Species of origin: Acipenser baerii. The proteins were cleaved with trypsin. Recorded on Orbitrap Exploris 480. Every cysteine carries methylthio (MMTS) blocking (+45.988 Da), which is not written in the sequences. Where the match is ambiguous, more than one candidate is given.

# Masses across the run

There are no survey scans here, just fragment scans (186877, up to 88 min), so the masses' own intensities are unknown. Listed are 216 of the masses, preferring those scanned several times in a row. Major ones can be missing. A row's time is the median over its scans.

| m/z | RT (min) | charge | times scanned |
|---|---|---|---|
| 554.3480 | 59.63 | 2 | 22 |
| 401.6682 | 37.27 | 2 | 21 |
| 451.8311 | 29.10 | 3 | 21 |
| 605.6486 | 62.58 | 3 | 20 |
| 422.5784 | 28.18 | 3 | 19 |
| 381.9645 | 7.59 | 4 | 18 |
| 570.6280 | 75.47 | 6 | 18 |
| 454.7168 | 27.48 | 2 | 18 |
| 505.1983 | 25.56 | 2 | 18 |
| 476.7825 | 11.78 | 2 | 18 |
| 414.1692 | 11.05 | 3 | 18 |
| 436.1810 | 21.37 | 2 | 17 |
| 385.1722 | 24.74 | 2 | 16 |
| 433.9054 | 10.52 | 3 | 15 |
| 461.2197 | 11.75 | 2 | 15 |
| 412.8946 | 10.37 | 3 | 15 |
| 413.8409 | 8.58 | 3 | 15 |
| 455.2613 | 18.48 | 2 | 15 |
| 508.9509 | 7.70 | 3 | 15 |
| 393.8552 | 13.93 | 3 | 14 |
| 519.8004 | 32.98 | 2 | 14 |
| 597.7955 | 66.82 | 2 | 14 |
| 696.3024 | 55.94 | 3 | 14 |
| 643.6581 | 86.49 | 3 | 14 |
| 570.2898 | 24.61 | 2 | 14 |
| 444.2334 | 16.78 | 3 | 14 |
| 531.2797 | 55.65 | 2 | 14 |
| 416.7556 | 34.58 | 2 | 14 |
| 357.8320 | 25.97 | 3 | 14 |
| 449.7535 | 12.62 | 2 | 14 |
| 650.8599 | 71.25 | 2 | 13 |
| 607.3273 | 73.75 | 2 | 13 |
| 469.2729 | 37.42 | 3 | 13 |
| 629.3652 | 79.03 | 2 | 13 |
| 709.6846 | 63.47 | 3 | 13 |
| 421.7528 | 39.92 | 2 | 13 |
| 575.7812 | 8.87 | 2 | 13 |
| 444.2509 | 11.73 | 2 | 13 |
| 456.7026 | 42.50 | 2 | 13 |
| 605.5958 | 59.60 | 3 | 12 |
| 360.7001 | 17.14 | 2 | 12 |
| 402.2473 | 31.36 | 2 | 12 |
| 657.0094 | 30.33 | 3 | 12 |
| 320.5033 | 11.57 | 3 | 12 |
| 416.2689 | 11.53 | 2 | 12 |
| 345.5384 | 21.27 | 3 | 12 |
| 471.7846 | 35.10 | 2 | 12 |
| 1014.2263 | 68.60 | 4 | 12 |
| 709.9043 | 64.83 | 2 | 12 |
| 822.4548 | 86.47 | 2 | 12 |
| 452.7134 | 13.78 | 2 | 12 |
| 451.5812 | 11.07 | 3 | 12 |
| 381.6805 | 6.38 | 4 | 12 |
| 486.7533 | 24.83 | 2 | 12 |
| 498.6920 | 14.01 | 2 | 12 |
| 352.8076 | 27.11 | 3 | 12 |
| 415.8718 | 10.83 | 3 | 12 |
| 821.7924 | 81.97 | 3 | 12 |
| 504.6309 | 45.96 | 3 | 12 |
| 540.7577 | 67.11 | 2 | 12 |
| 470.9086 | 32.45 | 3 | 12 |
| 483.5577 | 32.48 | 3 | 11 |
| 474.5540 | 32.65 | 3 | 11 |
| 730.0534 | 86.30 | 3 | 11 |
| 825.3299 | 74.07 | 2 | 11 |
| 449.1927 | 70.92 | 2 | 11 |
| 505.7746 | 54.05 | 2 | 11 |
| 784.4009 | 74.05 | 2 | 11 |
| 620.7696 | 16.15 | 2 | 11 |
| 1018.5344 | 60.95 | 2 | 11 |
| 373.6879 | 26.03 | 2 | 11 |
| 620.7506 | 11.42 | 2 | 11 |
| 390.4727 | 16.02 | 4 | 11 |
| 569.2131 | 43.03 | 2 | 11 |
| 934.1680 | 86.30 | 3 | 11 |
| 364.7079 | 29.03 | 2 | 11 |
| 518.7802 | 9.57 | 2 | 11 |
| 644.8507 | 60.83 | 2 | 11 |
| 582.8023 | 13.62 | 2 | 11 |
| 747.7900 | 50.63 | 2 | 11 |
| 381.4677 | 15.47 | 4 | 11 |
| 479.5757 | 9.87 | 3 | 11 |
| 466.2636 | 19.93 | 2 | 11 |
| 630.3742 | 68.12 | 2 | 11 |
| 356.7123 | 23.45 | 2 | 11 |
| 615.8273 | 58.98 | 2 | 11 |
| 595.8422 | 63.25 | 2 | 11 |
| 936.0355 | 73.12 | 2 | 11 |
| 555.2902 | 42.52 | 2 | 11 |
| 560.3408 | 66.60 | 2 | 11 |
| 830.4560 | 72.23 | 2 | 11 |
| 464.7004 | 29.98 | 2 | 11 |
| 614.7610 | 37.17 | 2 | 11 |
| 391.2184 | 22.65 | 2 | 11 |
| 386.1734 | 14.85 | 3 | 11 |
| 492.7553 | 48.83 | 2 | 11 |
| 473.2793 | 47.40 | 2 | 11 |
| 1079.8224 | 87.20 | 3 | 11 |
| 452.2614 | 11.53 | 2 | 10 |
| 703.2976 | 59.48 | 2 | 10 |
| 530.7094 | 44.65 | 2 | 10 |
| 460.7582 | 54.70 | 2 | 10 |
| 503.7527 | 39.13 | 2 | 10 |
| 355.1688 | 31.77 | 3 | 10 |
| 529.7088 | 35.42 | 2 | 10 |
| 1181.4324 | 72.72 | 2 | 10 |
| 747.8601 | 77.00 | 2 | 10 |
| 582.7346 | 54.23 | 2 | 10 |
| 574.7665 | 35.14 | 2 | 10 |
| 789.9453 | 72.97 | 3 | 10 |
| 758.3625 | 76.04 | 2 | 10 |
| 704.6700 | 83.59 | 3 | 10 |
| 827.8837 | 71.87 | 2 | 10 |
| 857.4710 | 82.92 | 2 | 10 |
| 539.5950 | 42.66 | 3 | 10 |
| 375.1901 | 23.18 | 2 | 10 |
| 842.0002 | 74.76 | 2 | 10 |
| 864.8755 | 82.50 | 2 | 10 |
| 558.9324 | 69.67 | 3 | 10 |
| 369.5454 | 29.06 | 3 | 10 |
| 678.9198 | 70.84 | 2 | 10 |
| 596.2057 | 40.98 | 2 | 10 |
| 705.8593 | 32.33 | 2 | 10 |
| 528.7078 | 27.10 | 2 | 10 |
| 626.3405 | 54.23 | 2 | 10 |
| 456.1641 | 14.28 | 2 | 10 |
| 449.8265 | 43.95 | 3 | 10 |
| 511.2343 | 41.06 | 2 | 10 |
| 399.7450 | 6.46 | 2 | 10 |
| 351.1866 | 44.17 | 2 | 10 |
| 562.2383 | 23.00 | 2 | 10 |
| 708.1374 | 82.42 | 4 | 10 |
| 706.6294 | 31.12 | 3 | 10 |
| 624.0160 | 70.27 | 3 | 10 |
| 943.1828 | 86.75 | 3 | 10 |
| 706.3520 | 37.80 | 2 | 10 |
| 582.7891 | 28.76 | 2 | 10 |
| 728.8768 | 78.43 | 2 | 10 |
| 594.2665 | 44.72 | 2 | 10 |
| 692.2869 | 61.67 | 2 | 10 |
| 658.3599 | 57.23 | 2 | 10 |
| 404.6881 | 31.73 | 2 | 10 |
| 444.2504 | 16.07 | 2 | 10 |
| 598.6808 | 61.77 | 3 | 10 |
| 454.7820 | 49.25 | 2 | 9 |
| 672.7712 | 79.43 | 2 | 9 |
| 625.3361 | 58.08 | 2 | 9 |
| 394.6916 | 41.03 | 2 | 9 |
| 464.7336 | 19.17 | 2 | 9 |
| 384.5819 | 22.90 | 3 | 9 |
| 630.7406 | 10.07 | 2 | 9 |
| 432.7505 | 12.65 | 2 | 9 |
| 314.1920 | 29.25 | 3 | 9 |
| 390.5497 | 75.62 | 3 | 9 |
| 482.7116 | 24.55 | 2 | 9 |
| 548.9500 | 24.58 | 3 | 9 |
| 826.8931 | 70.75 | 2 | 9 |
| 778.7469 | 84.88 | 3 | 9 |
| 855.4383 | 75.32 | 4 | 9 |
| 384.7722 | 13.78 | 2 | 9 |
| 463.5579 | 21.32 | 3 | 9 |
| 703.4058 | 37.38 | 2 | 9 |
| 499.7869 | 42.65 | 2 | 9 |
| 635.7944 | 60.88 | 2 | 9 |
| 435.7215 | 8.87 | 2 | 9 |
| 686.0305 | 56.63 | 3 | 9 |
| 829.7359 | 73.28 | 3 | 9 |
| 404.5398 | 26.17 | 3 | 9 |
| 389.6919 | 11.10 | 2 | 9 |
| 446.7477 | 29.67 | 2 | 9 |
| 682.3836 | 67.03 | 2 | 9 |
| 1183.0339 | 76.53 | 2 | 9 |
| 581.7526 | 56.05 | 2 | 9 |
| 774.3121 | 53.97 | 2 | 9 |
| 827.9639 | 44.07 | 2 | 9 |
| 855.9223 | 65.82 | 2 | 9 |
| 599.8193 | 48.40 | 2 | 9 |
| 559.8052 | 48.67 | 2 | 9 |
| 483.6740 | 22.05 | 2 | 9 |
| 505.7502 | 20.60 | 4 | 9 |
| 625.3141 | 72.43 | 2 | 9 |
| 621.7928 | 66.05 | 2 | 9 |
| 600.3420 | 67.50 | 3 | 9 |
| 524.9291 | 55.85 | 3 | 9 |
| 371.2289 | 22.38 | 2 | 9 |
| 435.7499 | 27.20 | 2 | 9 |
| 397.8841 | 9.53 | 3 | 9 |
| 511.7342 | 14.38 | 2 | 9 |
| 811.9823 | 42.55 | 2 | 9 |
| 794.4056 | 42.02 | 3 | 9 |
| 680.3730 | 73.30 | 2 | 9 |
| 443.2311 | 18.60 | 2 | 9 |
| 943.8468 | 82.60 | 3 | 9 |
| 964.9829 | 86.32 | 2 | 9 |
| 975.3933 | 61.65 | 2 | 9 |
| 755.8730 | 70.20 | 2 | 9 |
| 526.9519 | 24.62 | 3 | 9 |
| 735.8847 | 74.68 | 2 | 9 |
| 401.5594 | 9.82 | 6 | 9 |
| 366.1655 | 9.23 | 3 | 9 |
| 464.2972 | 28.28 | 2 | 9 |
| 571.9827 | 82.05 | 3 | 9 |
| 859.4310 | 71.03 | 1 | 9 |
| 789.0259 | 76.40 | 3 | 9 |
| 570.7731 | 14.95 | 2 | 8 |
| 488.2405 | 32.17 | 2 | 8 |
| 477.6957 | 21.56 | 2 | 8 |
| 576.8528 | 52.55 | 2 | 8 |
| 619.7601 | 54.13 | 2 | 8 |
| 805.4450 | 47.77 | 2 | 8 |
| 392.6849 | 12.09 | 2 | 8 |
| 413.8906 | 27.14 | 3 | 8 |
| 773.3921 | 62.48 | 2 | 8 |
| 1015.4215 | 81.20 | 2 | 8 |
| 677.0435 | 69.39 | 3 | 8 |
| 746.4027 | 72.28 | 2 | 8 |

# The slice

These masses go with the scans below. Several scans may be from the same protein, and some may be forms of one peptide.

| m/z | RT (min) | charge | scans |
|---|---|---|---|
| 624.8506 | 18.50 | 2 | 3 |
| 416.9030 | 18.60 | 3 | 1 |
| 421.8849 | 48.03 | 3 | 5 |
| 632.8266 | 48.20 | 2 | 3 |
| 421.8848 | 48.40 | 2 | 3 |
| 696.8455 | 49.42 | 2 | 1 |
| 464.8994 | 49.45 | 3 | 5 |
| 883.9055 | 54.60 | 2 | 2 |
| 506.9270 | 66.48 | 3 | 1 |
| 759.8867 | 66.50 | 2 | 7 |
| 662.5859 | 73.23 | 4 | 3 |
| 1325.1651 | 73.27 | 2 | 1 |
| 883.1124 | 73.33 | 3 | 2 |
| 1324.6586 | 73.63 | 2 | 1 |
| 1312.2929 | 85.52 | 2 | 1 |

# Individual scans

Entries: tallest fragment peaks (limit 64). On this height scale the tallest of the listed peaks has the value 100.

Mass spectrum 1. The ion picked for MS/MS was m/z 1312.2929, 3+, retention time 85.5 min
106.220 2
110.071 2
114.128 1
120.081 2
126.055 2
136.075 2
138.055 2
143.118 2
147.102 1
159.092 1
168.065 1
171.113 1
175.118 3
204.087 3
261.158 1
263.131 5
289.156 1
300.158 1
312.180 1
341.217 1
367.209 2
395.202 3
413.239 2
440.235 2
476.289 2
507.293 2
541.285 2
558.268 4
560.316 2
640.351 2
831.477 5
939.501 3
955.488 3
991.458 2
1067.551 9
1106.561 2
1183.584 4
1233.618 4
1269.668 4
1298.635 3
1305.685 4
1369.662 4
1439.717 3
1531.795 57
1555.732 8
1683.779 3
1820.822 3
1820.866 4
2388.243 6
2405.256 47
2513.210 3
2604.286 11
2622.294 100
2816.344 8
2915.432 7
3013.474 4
Plausible peptides:
  GILGYTEDAVVSTDFTGDTHSSIFDAGAGISLNDNFVK at M+1: 0.60
Protein: Glyceraldehyde-3-phosphate dehydrogenase (gapdh-2, A0AAD8CQR7, Acipenser oxyrinchus), if the peptide is right
Fragment matches: immonium H (110.071) | immonium F (120.081) | immonium Y (136.075) | a2 (143.118) | b2 (171.113) | b4 (341.217) | y4 (507.293) | y23^2 (1183.584) | y13 (1305.685) | y24 (2513.210) | y27 (2816.344)

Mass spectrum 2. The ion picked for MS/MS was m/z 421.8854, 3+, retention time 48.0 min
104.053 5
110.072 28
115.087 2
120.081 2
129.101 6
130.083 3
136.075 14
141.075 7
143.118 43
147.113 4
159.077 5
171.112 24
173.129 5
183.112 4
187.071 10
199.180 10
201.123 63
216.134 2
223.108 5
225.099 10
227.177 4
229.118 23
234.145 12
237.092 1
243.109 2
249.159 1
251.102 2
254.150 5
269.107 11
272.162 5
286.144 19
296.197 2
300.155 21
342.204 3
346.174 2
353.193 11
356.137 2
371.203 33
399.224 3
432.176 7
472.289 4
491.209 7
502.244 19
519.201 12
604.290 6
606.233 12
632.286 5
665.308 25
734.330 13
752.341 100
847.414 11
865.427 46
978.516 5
Plausible peptides:
  VADLLSYMHSK: 0.99
Protein: Glyceraldehyde-3-phosphate dehydrogenase (gapdh-2, A0AAD8CQR7, Acipenser oxyrinchus)
Fragment matches: immonium M (104.053) | immonium H (110.072) | y1-H2O (129.101) | immonium Y (136.075) | a2 (143.118) | y1 (147.113) | int(AD-CO) (159.077) | b2 (171.112) | int(LS-CO) (173.129) | int(LS-H2O) (183.112) | int(AD) (187.071) | int(LL-CO) (199.180) | int(LS) (201.123) | y2-H2O (216.134) | int(SY-CO) (223.108) | int(HS) (225.099) | int(LL) (227.177) | int(DL) (229.118) | y2 (234.145) | y4-NH3^2 (243.109) | int(SY) (251.102) | int(MH) (269.107) | b3 (286.144) | int(ADL) (300.155) | int(DLL) (342.204) | y3-H2O (353.193) | int(MHS) (356.137) | y3 (371.203) | b4 (399.224) | y4 (502.244) | int(SYMH) (519.201) | y5 (665.308) | y6-H2O (734.330) | y6 (752.341) | y7-H2O (847.414) | y7 (865.427) | y8 (978.516)

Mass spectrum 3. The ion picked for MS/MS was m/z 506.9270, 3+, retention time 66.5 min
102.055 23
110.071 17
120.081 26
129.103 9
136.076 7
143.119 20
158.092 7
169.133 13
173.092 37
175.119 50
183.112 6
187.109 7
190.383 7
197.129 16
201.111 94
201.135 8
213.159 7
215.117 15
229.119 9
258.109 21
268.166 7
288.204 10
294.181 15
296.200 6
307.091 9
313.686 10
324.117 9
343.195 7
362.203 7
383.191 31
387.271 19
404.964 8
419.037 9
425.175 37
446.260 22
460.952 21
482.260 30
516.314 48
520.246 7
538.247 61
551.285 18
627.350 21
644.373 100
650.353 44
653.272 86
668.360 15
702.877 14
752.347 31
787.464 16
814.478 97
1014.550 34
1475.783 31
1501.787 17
Plausible peptides:
  VPVADVSVVDLTCR: 0.99
Protein: Glyceraldehyde-3-phosphate dehydrogenase (gapdh-2, A0AAD8CQR7, Acipenser oxyrinchus)
Fragment matches: y1-NH3 (158.092) | a2 (169.133) | y1 (175.119) | b2 (197.129) | int(PVA) (268.166) | b3 (296.200) | y2-NH3 (307.091) | y2 (324.117) | int(PVAD) (383.191) | b5 (482.260) | y4 (538.247) | b7-H2O (650.353) | y5 (653.272) | b7 (668.360) | y6 (752.347)
Probable co-eluting peptide: AEGLQEVLR [z=2] - b3 (258.109) | y2 (288.204) | y3 (387.271) | y4 (516.314) | y5 (644.373) | y7 (814.478)

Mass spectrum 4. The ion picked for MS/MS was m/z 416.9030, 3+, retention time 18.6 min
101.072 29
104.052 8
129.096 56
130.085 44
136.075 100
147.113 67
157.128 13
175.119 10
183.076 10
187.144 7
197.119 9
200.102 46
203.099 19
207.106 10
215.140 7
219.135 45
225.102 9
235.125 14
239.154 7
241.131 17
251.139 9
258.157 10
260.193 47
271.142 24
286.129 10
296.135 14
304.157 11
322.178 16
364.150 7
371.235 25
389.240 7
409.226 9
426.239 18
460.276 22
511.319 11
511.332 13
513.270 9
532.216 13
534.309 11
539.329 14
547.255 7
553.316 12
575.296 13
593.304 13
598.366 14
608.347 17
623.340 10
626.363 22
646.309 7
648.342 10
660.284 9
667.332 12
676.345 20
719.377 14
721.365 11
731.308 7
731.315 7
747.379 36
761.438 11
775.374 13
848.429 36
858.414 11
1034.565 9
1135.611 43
Plausible peptides:
  LTRPASYAEIK: 0.99
Protein: Glyceraldehyde-3-phosphate dehydrogenase (gapdh-2, A0AAD8CQR7, Acipenser oxyrinchus)
Fragment matches: y1-NH3 (130.085) | immonium Y (136.075) | y1 (147.113) | a2 (187.144) | b2 (215.140) | int(YAE) (364.150) | y3 (389.240) | y4 (460.276) | a5 (511.332) | b5 (539.329) | a6 (598.366) | b6-H2O (608.347) | y5 (623.340) | b6 (626.363) | y9 (1034.565) | y10 (1135.611)

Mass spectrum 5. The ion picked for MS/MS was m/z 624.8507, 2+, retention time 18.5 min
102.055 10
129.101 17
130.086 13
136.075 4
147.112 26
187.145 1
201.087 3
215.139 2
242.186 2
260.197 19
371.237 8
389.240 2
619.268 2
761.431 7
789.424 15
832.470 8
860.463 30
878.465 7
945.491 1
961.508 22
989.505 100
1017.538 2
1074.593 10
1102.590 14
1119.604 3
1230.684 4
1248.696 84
Same neutral mass as scan 4, in a different charge state and at about the same time. Recurring here: that scan's b2, y1 and y3.
Plausible peptides:
  LTRPASYAEIK: 0.99
Protein: Glyceraldehyde-3-phosphate dehydrogenase (gapdh-2, A0AAD8CQR7, Acipenser oxyrinchus)
Fragment matches: immonium E (102.055) | y1-H2O (129.101) | y1-NH3 (130.086) | immonium Y (136.075) | y1 (147.112) | a2 (187.145) | int(AE) (201.087) | b2 (215.139) | y2-H2O (242.186) | y2 (260.197) | b3 (371.237) | y3 (389.240) | int(PASYAE) (619.268) | a7 (761.431) | b7 (789.424) | a8 (832.470) | b8 (860.463) | y8 (878.465) | a9 (961.508) | b9 (989.505) | y9-NH3 (1017.538) | a10 (1074.593) | b10 (1102.590) | precursor (1248.696)

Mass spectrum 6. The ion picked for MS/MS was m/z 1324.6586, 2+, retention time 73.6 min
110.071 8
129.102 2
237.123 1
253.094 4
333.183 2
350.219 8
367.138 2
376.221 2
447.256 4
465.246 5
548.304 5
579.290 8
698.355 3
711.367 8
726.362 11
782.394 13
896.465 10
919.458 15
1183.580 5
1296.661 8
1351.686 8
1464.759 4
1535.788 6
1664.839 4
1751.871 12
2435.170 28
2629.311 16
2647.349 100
Plausible peptides:
  VIHDNFGISEALMTTVHAYTATQK at M+1: 0.99
Protein: Glyceraldehyde-3-phosphate dehydrogenase (gapdh-2, A0AAD8CQR7, Acipenser oxyrinchus)
Fragment matches: immonium H (110.071) | y1-H2O (129.102) | int(HD) (253.094) | b3 (350.219) | int(HDN) (367.138) | y3 (376.221) | y4 (447.256) | b4 (465.246) | y5 (548.304) | b5 (579.290) | y6 (711.367) | b6 (726.362) | y7 (782.394) | b8 (896.465) | y8 (919.458) | b11 (1183.580) | b12 (1296.661) | y12 (1351.686) | y13 (1464.759) | y14 (1535.788) | y15 (1664.839) | y16 (1751.871) | y22 (2435.170)

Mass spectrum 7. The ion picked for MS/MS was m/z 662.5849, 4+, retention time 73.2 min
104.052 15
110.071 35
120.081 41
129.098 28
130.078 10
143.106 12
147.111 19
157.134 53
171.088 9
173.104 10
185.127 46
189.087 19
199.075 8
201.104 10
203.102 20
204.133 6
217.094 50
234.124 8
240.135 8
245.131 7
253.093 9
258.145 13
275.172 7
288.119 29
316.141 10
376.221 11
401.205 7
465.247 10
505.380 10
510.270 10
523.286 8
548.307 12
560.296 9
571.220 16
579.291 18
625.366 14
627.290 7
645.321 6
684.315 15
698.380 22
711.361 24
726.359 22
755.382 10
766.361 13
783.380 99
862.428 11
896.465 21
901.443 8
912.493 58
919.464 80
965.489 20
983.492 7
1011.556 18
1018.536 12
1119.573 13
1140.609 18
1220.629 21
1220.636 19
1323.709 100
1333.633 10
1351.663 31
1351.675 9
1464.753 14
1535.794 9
Plausible peptides:
  VIHDNFGISEALMTTVHAYTATQK: 0.99
Protein: Glyceraldehyde-3-phosphate dehydrogenase (gapdh-2, A0AAD8CQR7, Acipenser oxyrinchus)
Fragment matches: immonium M (104.052) | immonium H (110.071) | immonium F (120.081) | y1 (147.111) | int(TT) (203.102) | int(LM) (245.131) | int(HD) (253.093) | y2-NH3 (258.145) | y2 (275.172) | int(SEA) (288.119) | y3 (376.221) | int(ISEA) (401.205) | b4 (465.247) | y5 (548.307) | y10^2 (560.296) | b5 (579.291) | b6 (726.359) | a7 (755.382) | b7-NH3 (766.361) | b7 (783.380) | b8 (896.465) | y8 (919.464) | b9-H2O (965.489) | b9 (983.492) | y9 (1018.536) | y10 (1119.573) | y11 (1220.629) | y12 (1351.663) | y13 (1464.753) | y14 (1535.794)

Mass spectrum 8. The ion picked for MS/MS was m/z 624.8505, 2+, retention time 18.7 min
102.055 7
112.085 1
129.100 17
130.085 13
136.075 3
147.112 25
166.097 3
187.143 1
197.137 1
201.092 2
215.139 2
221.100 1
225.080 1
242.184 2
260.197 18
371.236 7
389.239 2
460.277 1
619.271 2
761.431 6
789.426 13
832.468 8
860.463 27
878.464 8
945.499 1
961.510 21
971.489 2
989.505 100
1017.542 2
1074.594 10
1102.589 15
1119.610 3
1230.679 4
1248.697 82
The same precursor as scan 5 and at about the same time. Shared peaks include scan 5's b7, b8, b9, b10, y1, y2, y3 and y8.
Plausible peptides:
  LTRPASYAEIK: 0.99
Protein: Glyceraldehyde-3-phosphate dehydrogenase (gapdh-2, A0AAD8CQR7, Acipenser oxyrinchus)
Fragment matches: immonium E (102.055) | y1-NH3 (130.085) | immonium Y (136.075) | y1 (147.112) | a2 (187.143) | b2 (215.139) | y2-H2O (242.184) | y2 (260.197) | b3 (371.236) | y3 (389.239) | y4 (460.277) | int(PASYAE) (619.271) | a7 (761.431) | b7 (789.426) | a8 (832.468) | b8 (860.463) | y8 (878.464) | a9 (961.510) | b9-H2O (971.489) | b9 (989.505) | y9-NH3 (1017.542) | a10 (1074.594) | b10 (1102.589) | precursor (1248.697)

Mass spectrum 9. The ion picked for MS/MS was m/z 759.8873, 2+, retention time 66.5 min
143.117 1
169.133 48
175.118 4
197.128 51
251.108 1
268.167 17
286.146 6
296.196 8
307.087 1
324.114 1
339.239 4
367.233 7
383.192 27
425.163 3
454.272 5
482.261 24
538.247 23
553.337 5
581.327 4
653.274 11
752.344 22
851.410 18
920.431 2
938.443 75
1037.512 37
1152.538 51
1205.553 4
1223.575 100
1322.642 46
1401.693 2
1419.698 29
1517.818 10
Same neutral mass as scan 3, at another charge and at about the same time. Shared peaks include scan 3's b2, b3, b5, y1, y2, y4, y5 and y6.
Plausible peptides:
  VPVADVSVVDLTCR: 0.99
Protein: Glyceraldehyde-3-phosphate dehydrogenase (gapdh-2, A0AAD8CQR7, Acipenser oxyrinchus)
Fragment matches: a2 (169.133) | y1 (175.118) | b2 (197.128) | int(PVA) (268.167) | b3 (296.196) | y2-NH3 (307.087) | y2 (324.114) | a4 (339.239) | b4 (367.233) | int(PVAD) (383.192) | y3 (425.163) | b5 (482.261) | y4 (538.247) | a6 (553.337) | b6 (581.327) | y5 (653.274) | y6 (752.344) | y7 (851.410) | y8-H2O (920.431) | y8 (938.443) | y9 (1037.512) | y10 (1152.538) | y11-H2O (1205.553) | y11 (1223.575) | y12 (1322.642) | y13-H2O (1401.693) | y13 (1419.698)

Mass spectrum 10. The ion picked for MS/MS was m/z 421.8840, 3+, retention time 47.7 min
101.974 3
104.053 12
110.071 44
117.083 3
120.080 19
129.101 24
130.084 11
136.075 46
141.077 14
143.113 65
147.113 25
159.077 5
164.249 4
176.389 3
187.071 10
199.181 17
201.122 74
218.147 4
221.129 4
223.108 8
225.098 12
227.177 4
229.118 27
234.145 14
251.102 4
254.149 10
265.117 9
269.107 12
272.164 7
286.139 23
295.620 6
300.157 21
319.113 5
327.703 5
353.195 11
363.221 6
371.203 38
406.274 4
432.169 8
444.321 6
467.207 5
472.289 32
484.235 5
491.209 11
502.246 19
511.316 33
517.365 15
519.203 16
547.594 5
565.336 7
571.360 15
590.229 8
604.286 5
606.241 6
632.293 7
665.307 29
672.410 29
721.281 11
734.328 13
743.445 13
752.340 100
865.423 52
Same precursor as scan 2 and at about the same time. Shared peaks include scan 2's b3, y1, y2, y3, y4, y5, y6 and y7.
Plausible peptides:
  VADLLSYMHSK: 0.99
Protein: Glyceraldehyde-3-phosphate dehydrogenase (gapdh-2, A0AAD8CQR7, Acipenser oxyrinchus)
Fragment matches: immonium M (104.053) | immonium H (110.071) | y1-H2O (129.101) | y1-NH3 (130.084) | immonium Y (136.075) | y1 (147.113) | int(AD-CO) (159.077) | int(AD) (187.071) | int(LL-CO) (199.181) | int(LS) (201.122) | int(SY-CO) (223.108) | int(HS) (225.098) | int(LL) (227.177) | int(DL) (229.118) | y2 (234.145) | int(SY) (251.102) | int(MH) (269.107) | b3 (286.139) | int(ADL) (300.157) | y3-H2O (353.195) | y3 (371.203) | int(YMH) (432.169) | y4-H2O (484.235) | y4 (502.246) | int(SYMH) (519.203) | y5 (665.307) | y6-H2O (734.328) | y6 (752.340) | y7 (865.423)

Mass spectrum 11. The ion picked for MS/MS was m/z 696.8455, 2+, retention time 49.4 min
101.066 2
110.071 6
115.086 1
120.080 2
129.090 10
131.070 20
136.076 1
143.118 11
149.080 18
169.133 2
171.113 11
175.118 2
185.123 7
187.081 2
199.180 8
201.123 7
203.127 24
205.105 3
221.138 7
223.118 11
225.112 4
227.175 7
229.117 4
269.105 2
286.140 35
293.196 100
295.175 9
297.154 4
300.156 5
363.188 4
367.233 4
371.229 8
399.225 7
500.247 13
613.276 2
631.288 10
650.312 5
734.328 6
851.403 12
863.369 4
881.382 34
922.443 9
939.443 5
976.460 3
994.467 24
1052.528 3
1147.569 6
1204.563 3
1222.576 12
Against scan 2, this peptide measures about 129.04 Da heavier. Recurring here: scan 2's b2, b3 and b4. Shifted by that mass: that scan's y2 to 363.188 (y3 here), y3 to 500.247 (y4 here), y4 to 631.288 (y5 here), y6 to 881.382 (y7 here), y7 to 994.467 (y8 here).
Plausible peptides:
  VADLLSYMHSKE: 0.99
Protein: Glyceraldehyde-3-phosphate dehydrogenase (gapdh-2, A0AAD8CQR7, Acipenser oxyrinchus)
Fragment matches: immonium H (110.071) | immonium Y (136.076) | a2 (143.118) | b2 (171.113) | b3 (286.140) | int(ADL) (300.156) | y3 (363.188) | a4 (371.229) | b4 (399.225) | y4 (500.247) | y5-H2O (613.276) | y5 (631.288) | y7-H2O (863.369) | y7 (881.382) | y8-H2O (976.460) | y8 (994.467) | y10-H2O (1204.563) | y10 (1222.576)

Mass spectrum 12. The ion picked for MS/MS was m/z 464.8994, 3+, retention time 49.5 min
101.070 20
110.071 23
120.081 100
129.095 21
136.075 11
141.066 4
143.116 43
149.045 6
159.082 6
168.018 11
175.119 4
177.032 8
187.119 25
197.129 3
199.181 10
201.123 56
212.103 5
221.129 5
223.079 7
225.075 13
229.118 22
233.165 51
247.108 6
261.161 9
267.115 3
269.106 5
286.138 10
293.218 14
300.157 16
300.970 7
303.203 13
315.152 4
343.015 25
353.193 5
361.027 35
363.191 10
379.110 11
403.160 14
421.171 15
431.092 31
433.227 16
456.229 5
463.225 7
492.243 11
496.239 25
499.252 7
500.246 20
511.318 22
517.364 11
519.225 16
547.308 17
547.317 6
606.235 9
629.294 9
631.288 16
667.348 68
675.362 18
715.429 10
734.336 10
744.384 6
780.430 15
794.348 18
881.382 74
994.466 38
The same neutral mass as scan 11, in a different charge state and at about the same time. The peaks in common include scan 11's b3, y3, y4, y5, y7 and y8.
Plausible peptides:
  VADLLSYMHSKE: 0.99
Protein: Glyceraldehyde-3-phosphate dehydrogenase (gapdh-2, A0AAD8CQR7, Acipenser oxyrinchus)
Fragment matches: immonium H (110.071) | immonium Y (136.075) | a2 (143.116) | b3 (286.138) | int(ADL) (300.157) | int(HSK) (353.193) | y3 (363.191) | y4 (500.246) | y5 (631.288) | b7-H2O (744.384) | y6 (794.348) | y7 (881.382) | y8 (994.466)

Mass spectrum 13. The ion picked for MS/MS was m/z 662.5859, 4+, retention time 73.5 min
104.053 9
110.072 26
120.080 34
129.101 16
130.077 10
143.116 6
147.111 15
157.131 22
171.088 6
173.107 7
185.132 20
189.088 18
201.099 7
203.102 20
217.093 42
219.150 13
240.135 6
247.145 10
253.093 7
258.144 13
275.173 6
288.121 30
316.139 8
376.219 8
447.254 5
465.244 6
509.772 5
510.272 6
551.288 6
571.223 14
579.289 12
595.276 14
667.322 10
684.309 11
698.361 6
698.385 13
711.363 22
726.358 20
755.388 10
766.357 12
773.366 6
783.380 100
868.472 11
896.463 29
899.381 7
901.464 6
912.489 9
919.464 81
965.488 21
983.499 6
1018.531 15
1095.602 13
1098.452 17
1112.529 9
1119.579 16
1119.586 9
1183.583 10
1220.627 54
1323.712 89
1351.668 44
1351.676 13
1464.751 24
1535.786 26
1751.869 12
The same precursor as scan 7 and at about the same time. Shared peaks include that scan's y3, y8, y9, y10, y11, y12, y13 and y14.
Plausible peptides:
  VIHDNFGISEALMTTVHAYTATQK: 0.99
Protein: Glyceraldehyde-3-phosphate dehydrogenase (gapdh-2, A0AAD8CQR7, Acipenser oxyrinchus)
Fragment matches: immonium M (104.053) | immonium H (110.072) | immonium F (120.080) | y1-H2O (129.101) | y1 (147.111) | int(TT) (203.102) | int(HD) (253.093) | y2-NH3 (258.144) | y2 (275.173) | int(SEA) (288.121) | y3 (376.219) | y4 (447.254) | b4 (465.244) | y9^2 (509.772) | y9^2 isotope (510.272) | y10-H2O^2 (551.288) | b5 (579.289) | a6 (698.361) | y6 (711.363) | b6 (726.358) | a7 (755.388) | b7-NH3 (766.357) | b7 (783.380) | a8 (868.472) | b8 (896.463) | y8-H2O (901.464) | y8 (919.464) | b9-H2O (965.488) | b9 (983.499) | y9 (1018.531) | b10 (1112.529) | y10 (1119.579) | b11 (1183.583) | y11 (1220.627) | y12 (1351.668) | y13 (1464.751) | y14 (1535.786) | y16 (1751.869)

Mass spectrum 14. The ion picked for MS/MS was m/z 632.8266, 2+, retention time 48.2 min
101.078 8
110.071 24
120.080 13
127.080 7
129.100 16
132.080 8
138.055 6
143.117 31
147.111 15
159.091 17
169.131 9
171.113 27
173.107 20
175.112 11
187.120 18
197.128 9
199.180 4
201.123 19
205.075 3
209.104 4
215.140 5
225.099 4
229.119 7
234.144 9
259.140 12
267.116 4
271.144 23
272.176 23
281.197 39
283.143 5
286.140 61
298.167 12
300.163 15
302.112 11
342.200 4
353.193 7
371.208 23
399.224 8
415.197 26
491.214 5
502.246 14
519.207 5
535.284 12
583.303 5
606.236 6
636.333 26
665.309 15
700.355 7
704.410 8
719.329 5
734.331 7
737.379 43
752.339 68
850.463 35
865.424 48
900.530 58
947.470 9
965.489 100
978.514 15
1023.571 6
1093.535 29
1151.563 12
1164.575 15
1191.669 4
Plausible peptides:
  VADLLSYMHSK at M+1: 0.99
Protein: Glyceraldehyde-3-phosphate dehydrogenase (gapdh-2, A0AAD8CQR7, Acipenser oxyrinchus)
Fragment matches: immonium H (110.071) | a2 (143.117) | y1 (147.111) | b2 (171.113) | y2 (234.144) | b3 (286.140) | int(DLL) (342.200) | y3-H2O (353.193) | y3 (371.208) | b4 (399.224) | y4 (502.246) | y5 (665.309) | y6-H2O (734.331) | y6 (752.339) | y7 (865.424) | y8 (978.514) | y9 (1093.535) | y10 (1164.575)

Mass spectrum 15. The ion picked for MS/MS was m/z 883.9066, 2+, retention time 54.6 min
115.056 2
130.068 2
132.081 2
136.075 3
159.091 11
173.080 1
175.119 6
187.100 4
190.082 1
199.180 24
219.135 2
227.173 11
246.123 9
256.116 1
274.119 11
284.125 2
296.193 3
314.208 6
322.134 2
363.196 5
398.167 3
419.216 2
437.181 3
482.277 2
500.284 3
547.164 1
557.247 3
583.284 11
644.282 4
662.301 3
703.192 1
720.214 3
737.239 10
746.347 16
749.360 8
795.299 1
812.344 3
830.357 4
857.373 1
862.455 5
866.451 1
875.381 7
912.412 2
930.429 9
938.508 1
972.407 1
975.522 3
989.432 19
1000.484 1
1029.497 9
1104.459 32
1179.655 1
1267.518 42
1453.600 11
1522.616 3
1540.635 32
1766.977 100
Plausible peptides:
  LISWYDNEYGYSTR: 0.99
Protein: Glyceraldehyde-3-phosphate dehydrogenase (gapdh-2, A0AAD8CQR7, Acipenser oxyrinchus)
Fragment matches: immonium Y (136.075) | immonium W (159.091) | y1 (175.119) | a2 (199.180) | b2 (227.173) | int(SW-CO) (246.123) | int(SW) (274.119) | b3-H2O (296.193) | b3 (314.208) | y3 (363.196) | int(SWY) (437.181) | b4-H2O (482.277) | b4 (500.284) | y5 (583.284) | y6 (746.347) | y7-H2O (857.373) | y7 (875.381) | y8-NH3 (972.407) | y8 (989.432) | y9 (1104.459) | y10 (1267.518) | y11 (1453.600) | y12-H2O (1522.616) | y12 (1540.635)

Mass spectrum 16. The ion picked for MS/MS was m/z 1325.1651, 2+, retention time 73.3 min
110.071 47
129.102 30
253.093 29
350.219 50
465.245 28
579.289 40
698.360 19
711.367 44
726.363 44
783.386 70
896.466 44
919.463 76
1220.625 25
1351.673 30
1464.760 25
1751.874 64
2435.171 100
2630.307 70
Plausible peptides:
  VIHDNFGISEALMTTVHAYTATQK at M+2: 0.99
Protein: Glyceraldehyde-3-phosphate dehydrogenase (gapdh-2, A0AAD8CQR7, Acipenser oxyrinchus)
Fragment matches: immonium H (110.071) | y1-H2O (129.102) | int(HD) (253.093) | b3 (350.219) | b4 (465.245) | b5 (579.289) | a6 (698.360) | y6 (711.367) | b6 (726.363) | b7 (783.386) | b8 (896.466) | y8 (919.463) | y11 (1220.625) | y12 (1351.673) | y13 (1464.760) | y16 (1751.874) | y22 (2435.171)

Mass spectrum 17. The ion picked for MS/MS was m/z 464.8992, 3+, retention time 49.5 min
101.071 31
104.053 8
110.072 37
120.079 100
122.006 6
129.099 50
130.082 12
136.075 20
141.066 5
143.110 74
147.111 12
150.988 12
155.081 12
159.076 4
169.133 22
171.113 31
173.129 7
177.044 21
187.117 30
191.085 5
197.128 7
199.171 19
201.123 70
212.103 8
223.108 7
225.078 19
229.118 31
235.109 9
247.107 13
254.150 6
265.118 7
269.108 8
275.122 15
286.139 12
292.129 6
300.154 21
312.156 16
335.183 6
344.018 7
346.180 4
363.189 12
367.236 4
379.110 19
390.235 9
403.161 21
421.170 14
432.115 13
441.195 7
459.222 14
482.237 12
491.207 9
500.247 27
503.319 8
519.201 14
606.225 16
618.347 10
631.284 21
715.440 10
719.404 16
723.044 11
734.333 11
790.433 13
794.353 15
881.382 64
Same precursor as scan 12 and at about the same time. The peaks in common include scan 12's b3, y3, y4, y5, y6 and y7.
Plausible peptides:
  VADLLSYMHSKE: 0.99
Protein: Glyceraldehyde-3-phosphate dehydrogenase (gapdh-2, A0AAD8CQR7, Acipenser oxyrinchus)
Fragment matches: immonium M (104.053) | immonium H (110.072) | immonium Y (136.075) | b2 (171.113) | b3 (286.139) | int(ADL) (300.154) | y3 (363.189) | y7^2 (441.195) | precursor-NH3^3 (459.222) | y4-H2O (482.237) | y4 (500.247) | int(SYMH) (519.201) | y5 (631.284) | y6 (794.353) | y7 (881.382)

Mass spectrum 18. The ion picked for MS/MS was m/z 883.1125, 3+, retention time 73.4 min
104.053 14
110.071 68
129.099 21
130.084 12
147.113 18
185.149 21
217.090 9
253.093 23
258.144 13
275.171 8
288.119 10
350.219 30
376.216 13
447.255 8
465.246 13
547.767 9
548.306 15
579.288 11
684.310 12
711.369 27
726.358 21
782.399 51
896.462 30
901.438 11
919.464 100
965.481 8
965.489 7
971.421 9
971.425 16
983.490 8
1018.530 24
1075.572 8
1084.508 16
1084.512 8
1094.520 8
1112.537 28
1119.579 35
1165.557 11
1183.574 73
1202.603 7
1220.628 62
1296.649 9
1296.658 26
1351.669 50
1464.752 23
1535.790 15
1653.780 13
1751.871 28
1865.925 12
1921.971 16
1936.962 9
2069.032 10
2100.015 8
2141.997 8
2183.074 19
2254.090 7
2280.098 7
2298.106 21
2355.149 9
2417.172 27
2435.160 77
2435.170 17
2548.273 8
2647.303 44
Same neutral mass as scan 13, in a different charge state and at about the same time. Shared peaks include scan 13's y8, y9, y10, y11, y12, y13, y14 and y16.
Plausible peptides:
  VIHDNFGISEALMTTVHAYTATQK: 0.99
Protein: Glyceraldehyde-3-phosphate dehydrogenase (gapdh-2, A0AAD8CQR7, Acipenser oxyrinchus)
Fragment matches: immonium M (104.053) | immonium H (110.071) | y1 (147.113) | int(HD) (253.093) | y2-NH3 (258.144) | y2 (275.171) | int(SEA) (288.119) | b3 (350.219) | y3 (376.216) | y4 (447.255) | b4 (465.246) | b10-H2O^2 (547.767) | y5 (548.306) | b5 (579.288) | y6 (711.369) | b6 (726.358) | y7 (782.399) | b8 (896.462) | y8 (919.464) | b9-H2O (965.481) | b9 (983.490) | y9 (1018.530) | b10-H2O (1094.520) | b10 (1112.537) | y10 (1119.579) | b11-H2O (1165.557) | b11 (1183.574) | y11 (1220.628) | b12 (1296.658) | y12 (1351.669) | y13 (1464.752) | y14 (1535.790) | y16 (1751.871) | b17 (1865.925) | y18 (1921.971) | b18 (1936.962) | y19 (2069.032) | b19 (2100.015) | y20 (2183.074) | b21-H2O (2254.090) | y21-H2O (2280.098) | y21 (2298.106) | b22-H2O (2355.149) | y22-H2O (2417.172) | y22 (2435.170) | precursor (2647.303)

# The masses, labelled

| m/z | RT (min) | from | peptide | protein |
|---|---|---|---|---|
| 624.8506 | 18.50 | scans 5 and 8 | LTRPASYAEIK | gapdh-2 |
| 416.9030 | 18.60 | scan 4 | LTRPASYAEIK | gapdh-2 |
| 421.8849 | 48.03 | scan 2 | VADLLSYMHSK | gapdh-2 |
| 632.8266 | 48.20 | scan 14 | VADLLSYMHSK at M+1 | gapdh-2 |
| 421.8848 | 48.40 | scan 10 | VADLLSYMHSK | gapdh-2 |
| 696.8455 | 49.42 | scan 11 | VADLLSYMHSKE | gapdh-2 |
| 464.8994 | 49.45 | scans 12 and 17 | VADLLSYMHSKE | gapdh-2 |
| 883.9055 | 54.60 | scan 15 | LISWYDNEYGYSTR | gapdh-2 |
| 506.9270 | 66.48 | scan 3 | VPVADVSVVDLTCR | gapdh-2 |
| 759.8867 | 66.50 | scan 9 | VPVADVSVVDLTCR | gapdh-2 |
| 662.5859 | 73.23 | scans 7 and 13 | VIHDNFGISEALMTTVHAYTATQK | gapdh-2 |
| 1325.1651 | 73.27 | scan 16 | VIHDNFGISEALMTTVHAYTATQK at M+2 | gapdh-2 |
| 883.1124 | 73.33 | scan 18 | VIHDNFGISEALMTTVHAYTATQK | gapdh-2 |
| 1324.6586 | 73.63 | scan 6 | VIHDNFGISEALMTTVHAYTATQK at M+1 | gapdh-2 |
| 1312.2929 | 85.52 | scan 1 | GILGYTEDAVVSTDFTGDTHSSIFDAGAGISLNDNFVK at M+1 (uncertain) | gapdh-2, if the peptide is right |

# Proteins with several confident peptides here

- Scans 2, 3, 4, 5, 6, 7, 8, 9, 10, 11, 12, 13, 14, 15, 16, 17 and 18: 6 peptides of Glyceraldehyde-3-phosphate dehydrogenase (gapdh-2, A0AAD8CQR7, Acipenser oxyrinchus). These scans cover residues 163-186, 235-259 and 310-335 of its 335 residues. Scan 1 may belong here too.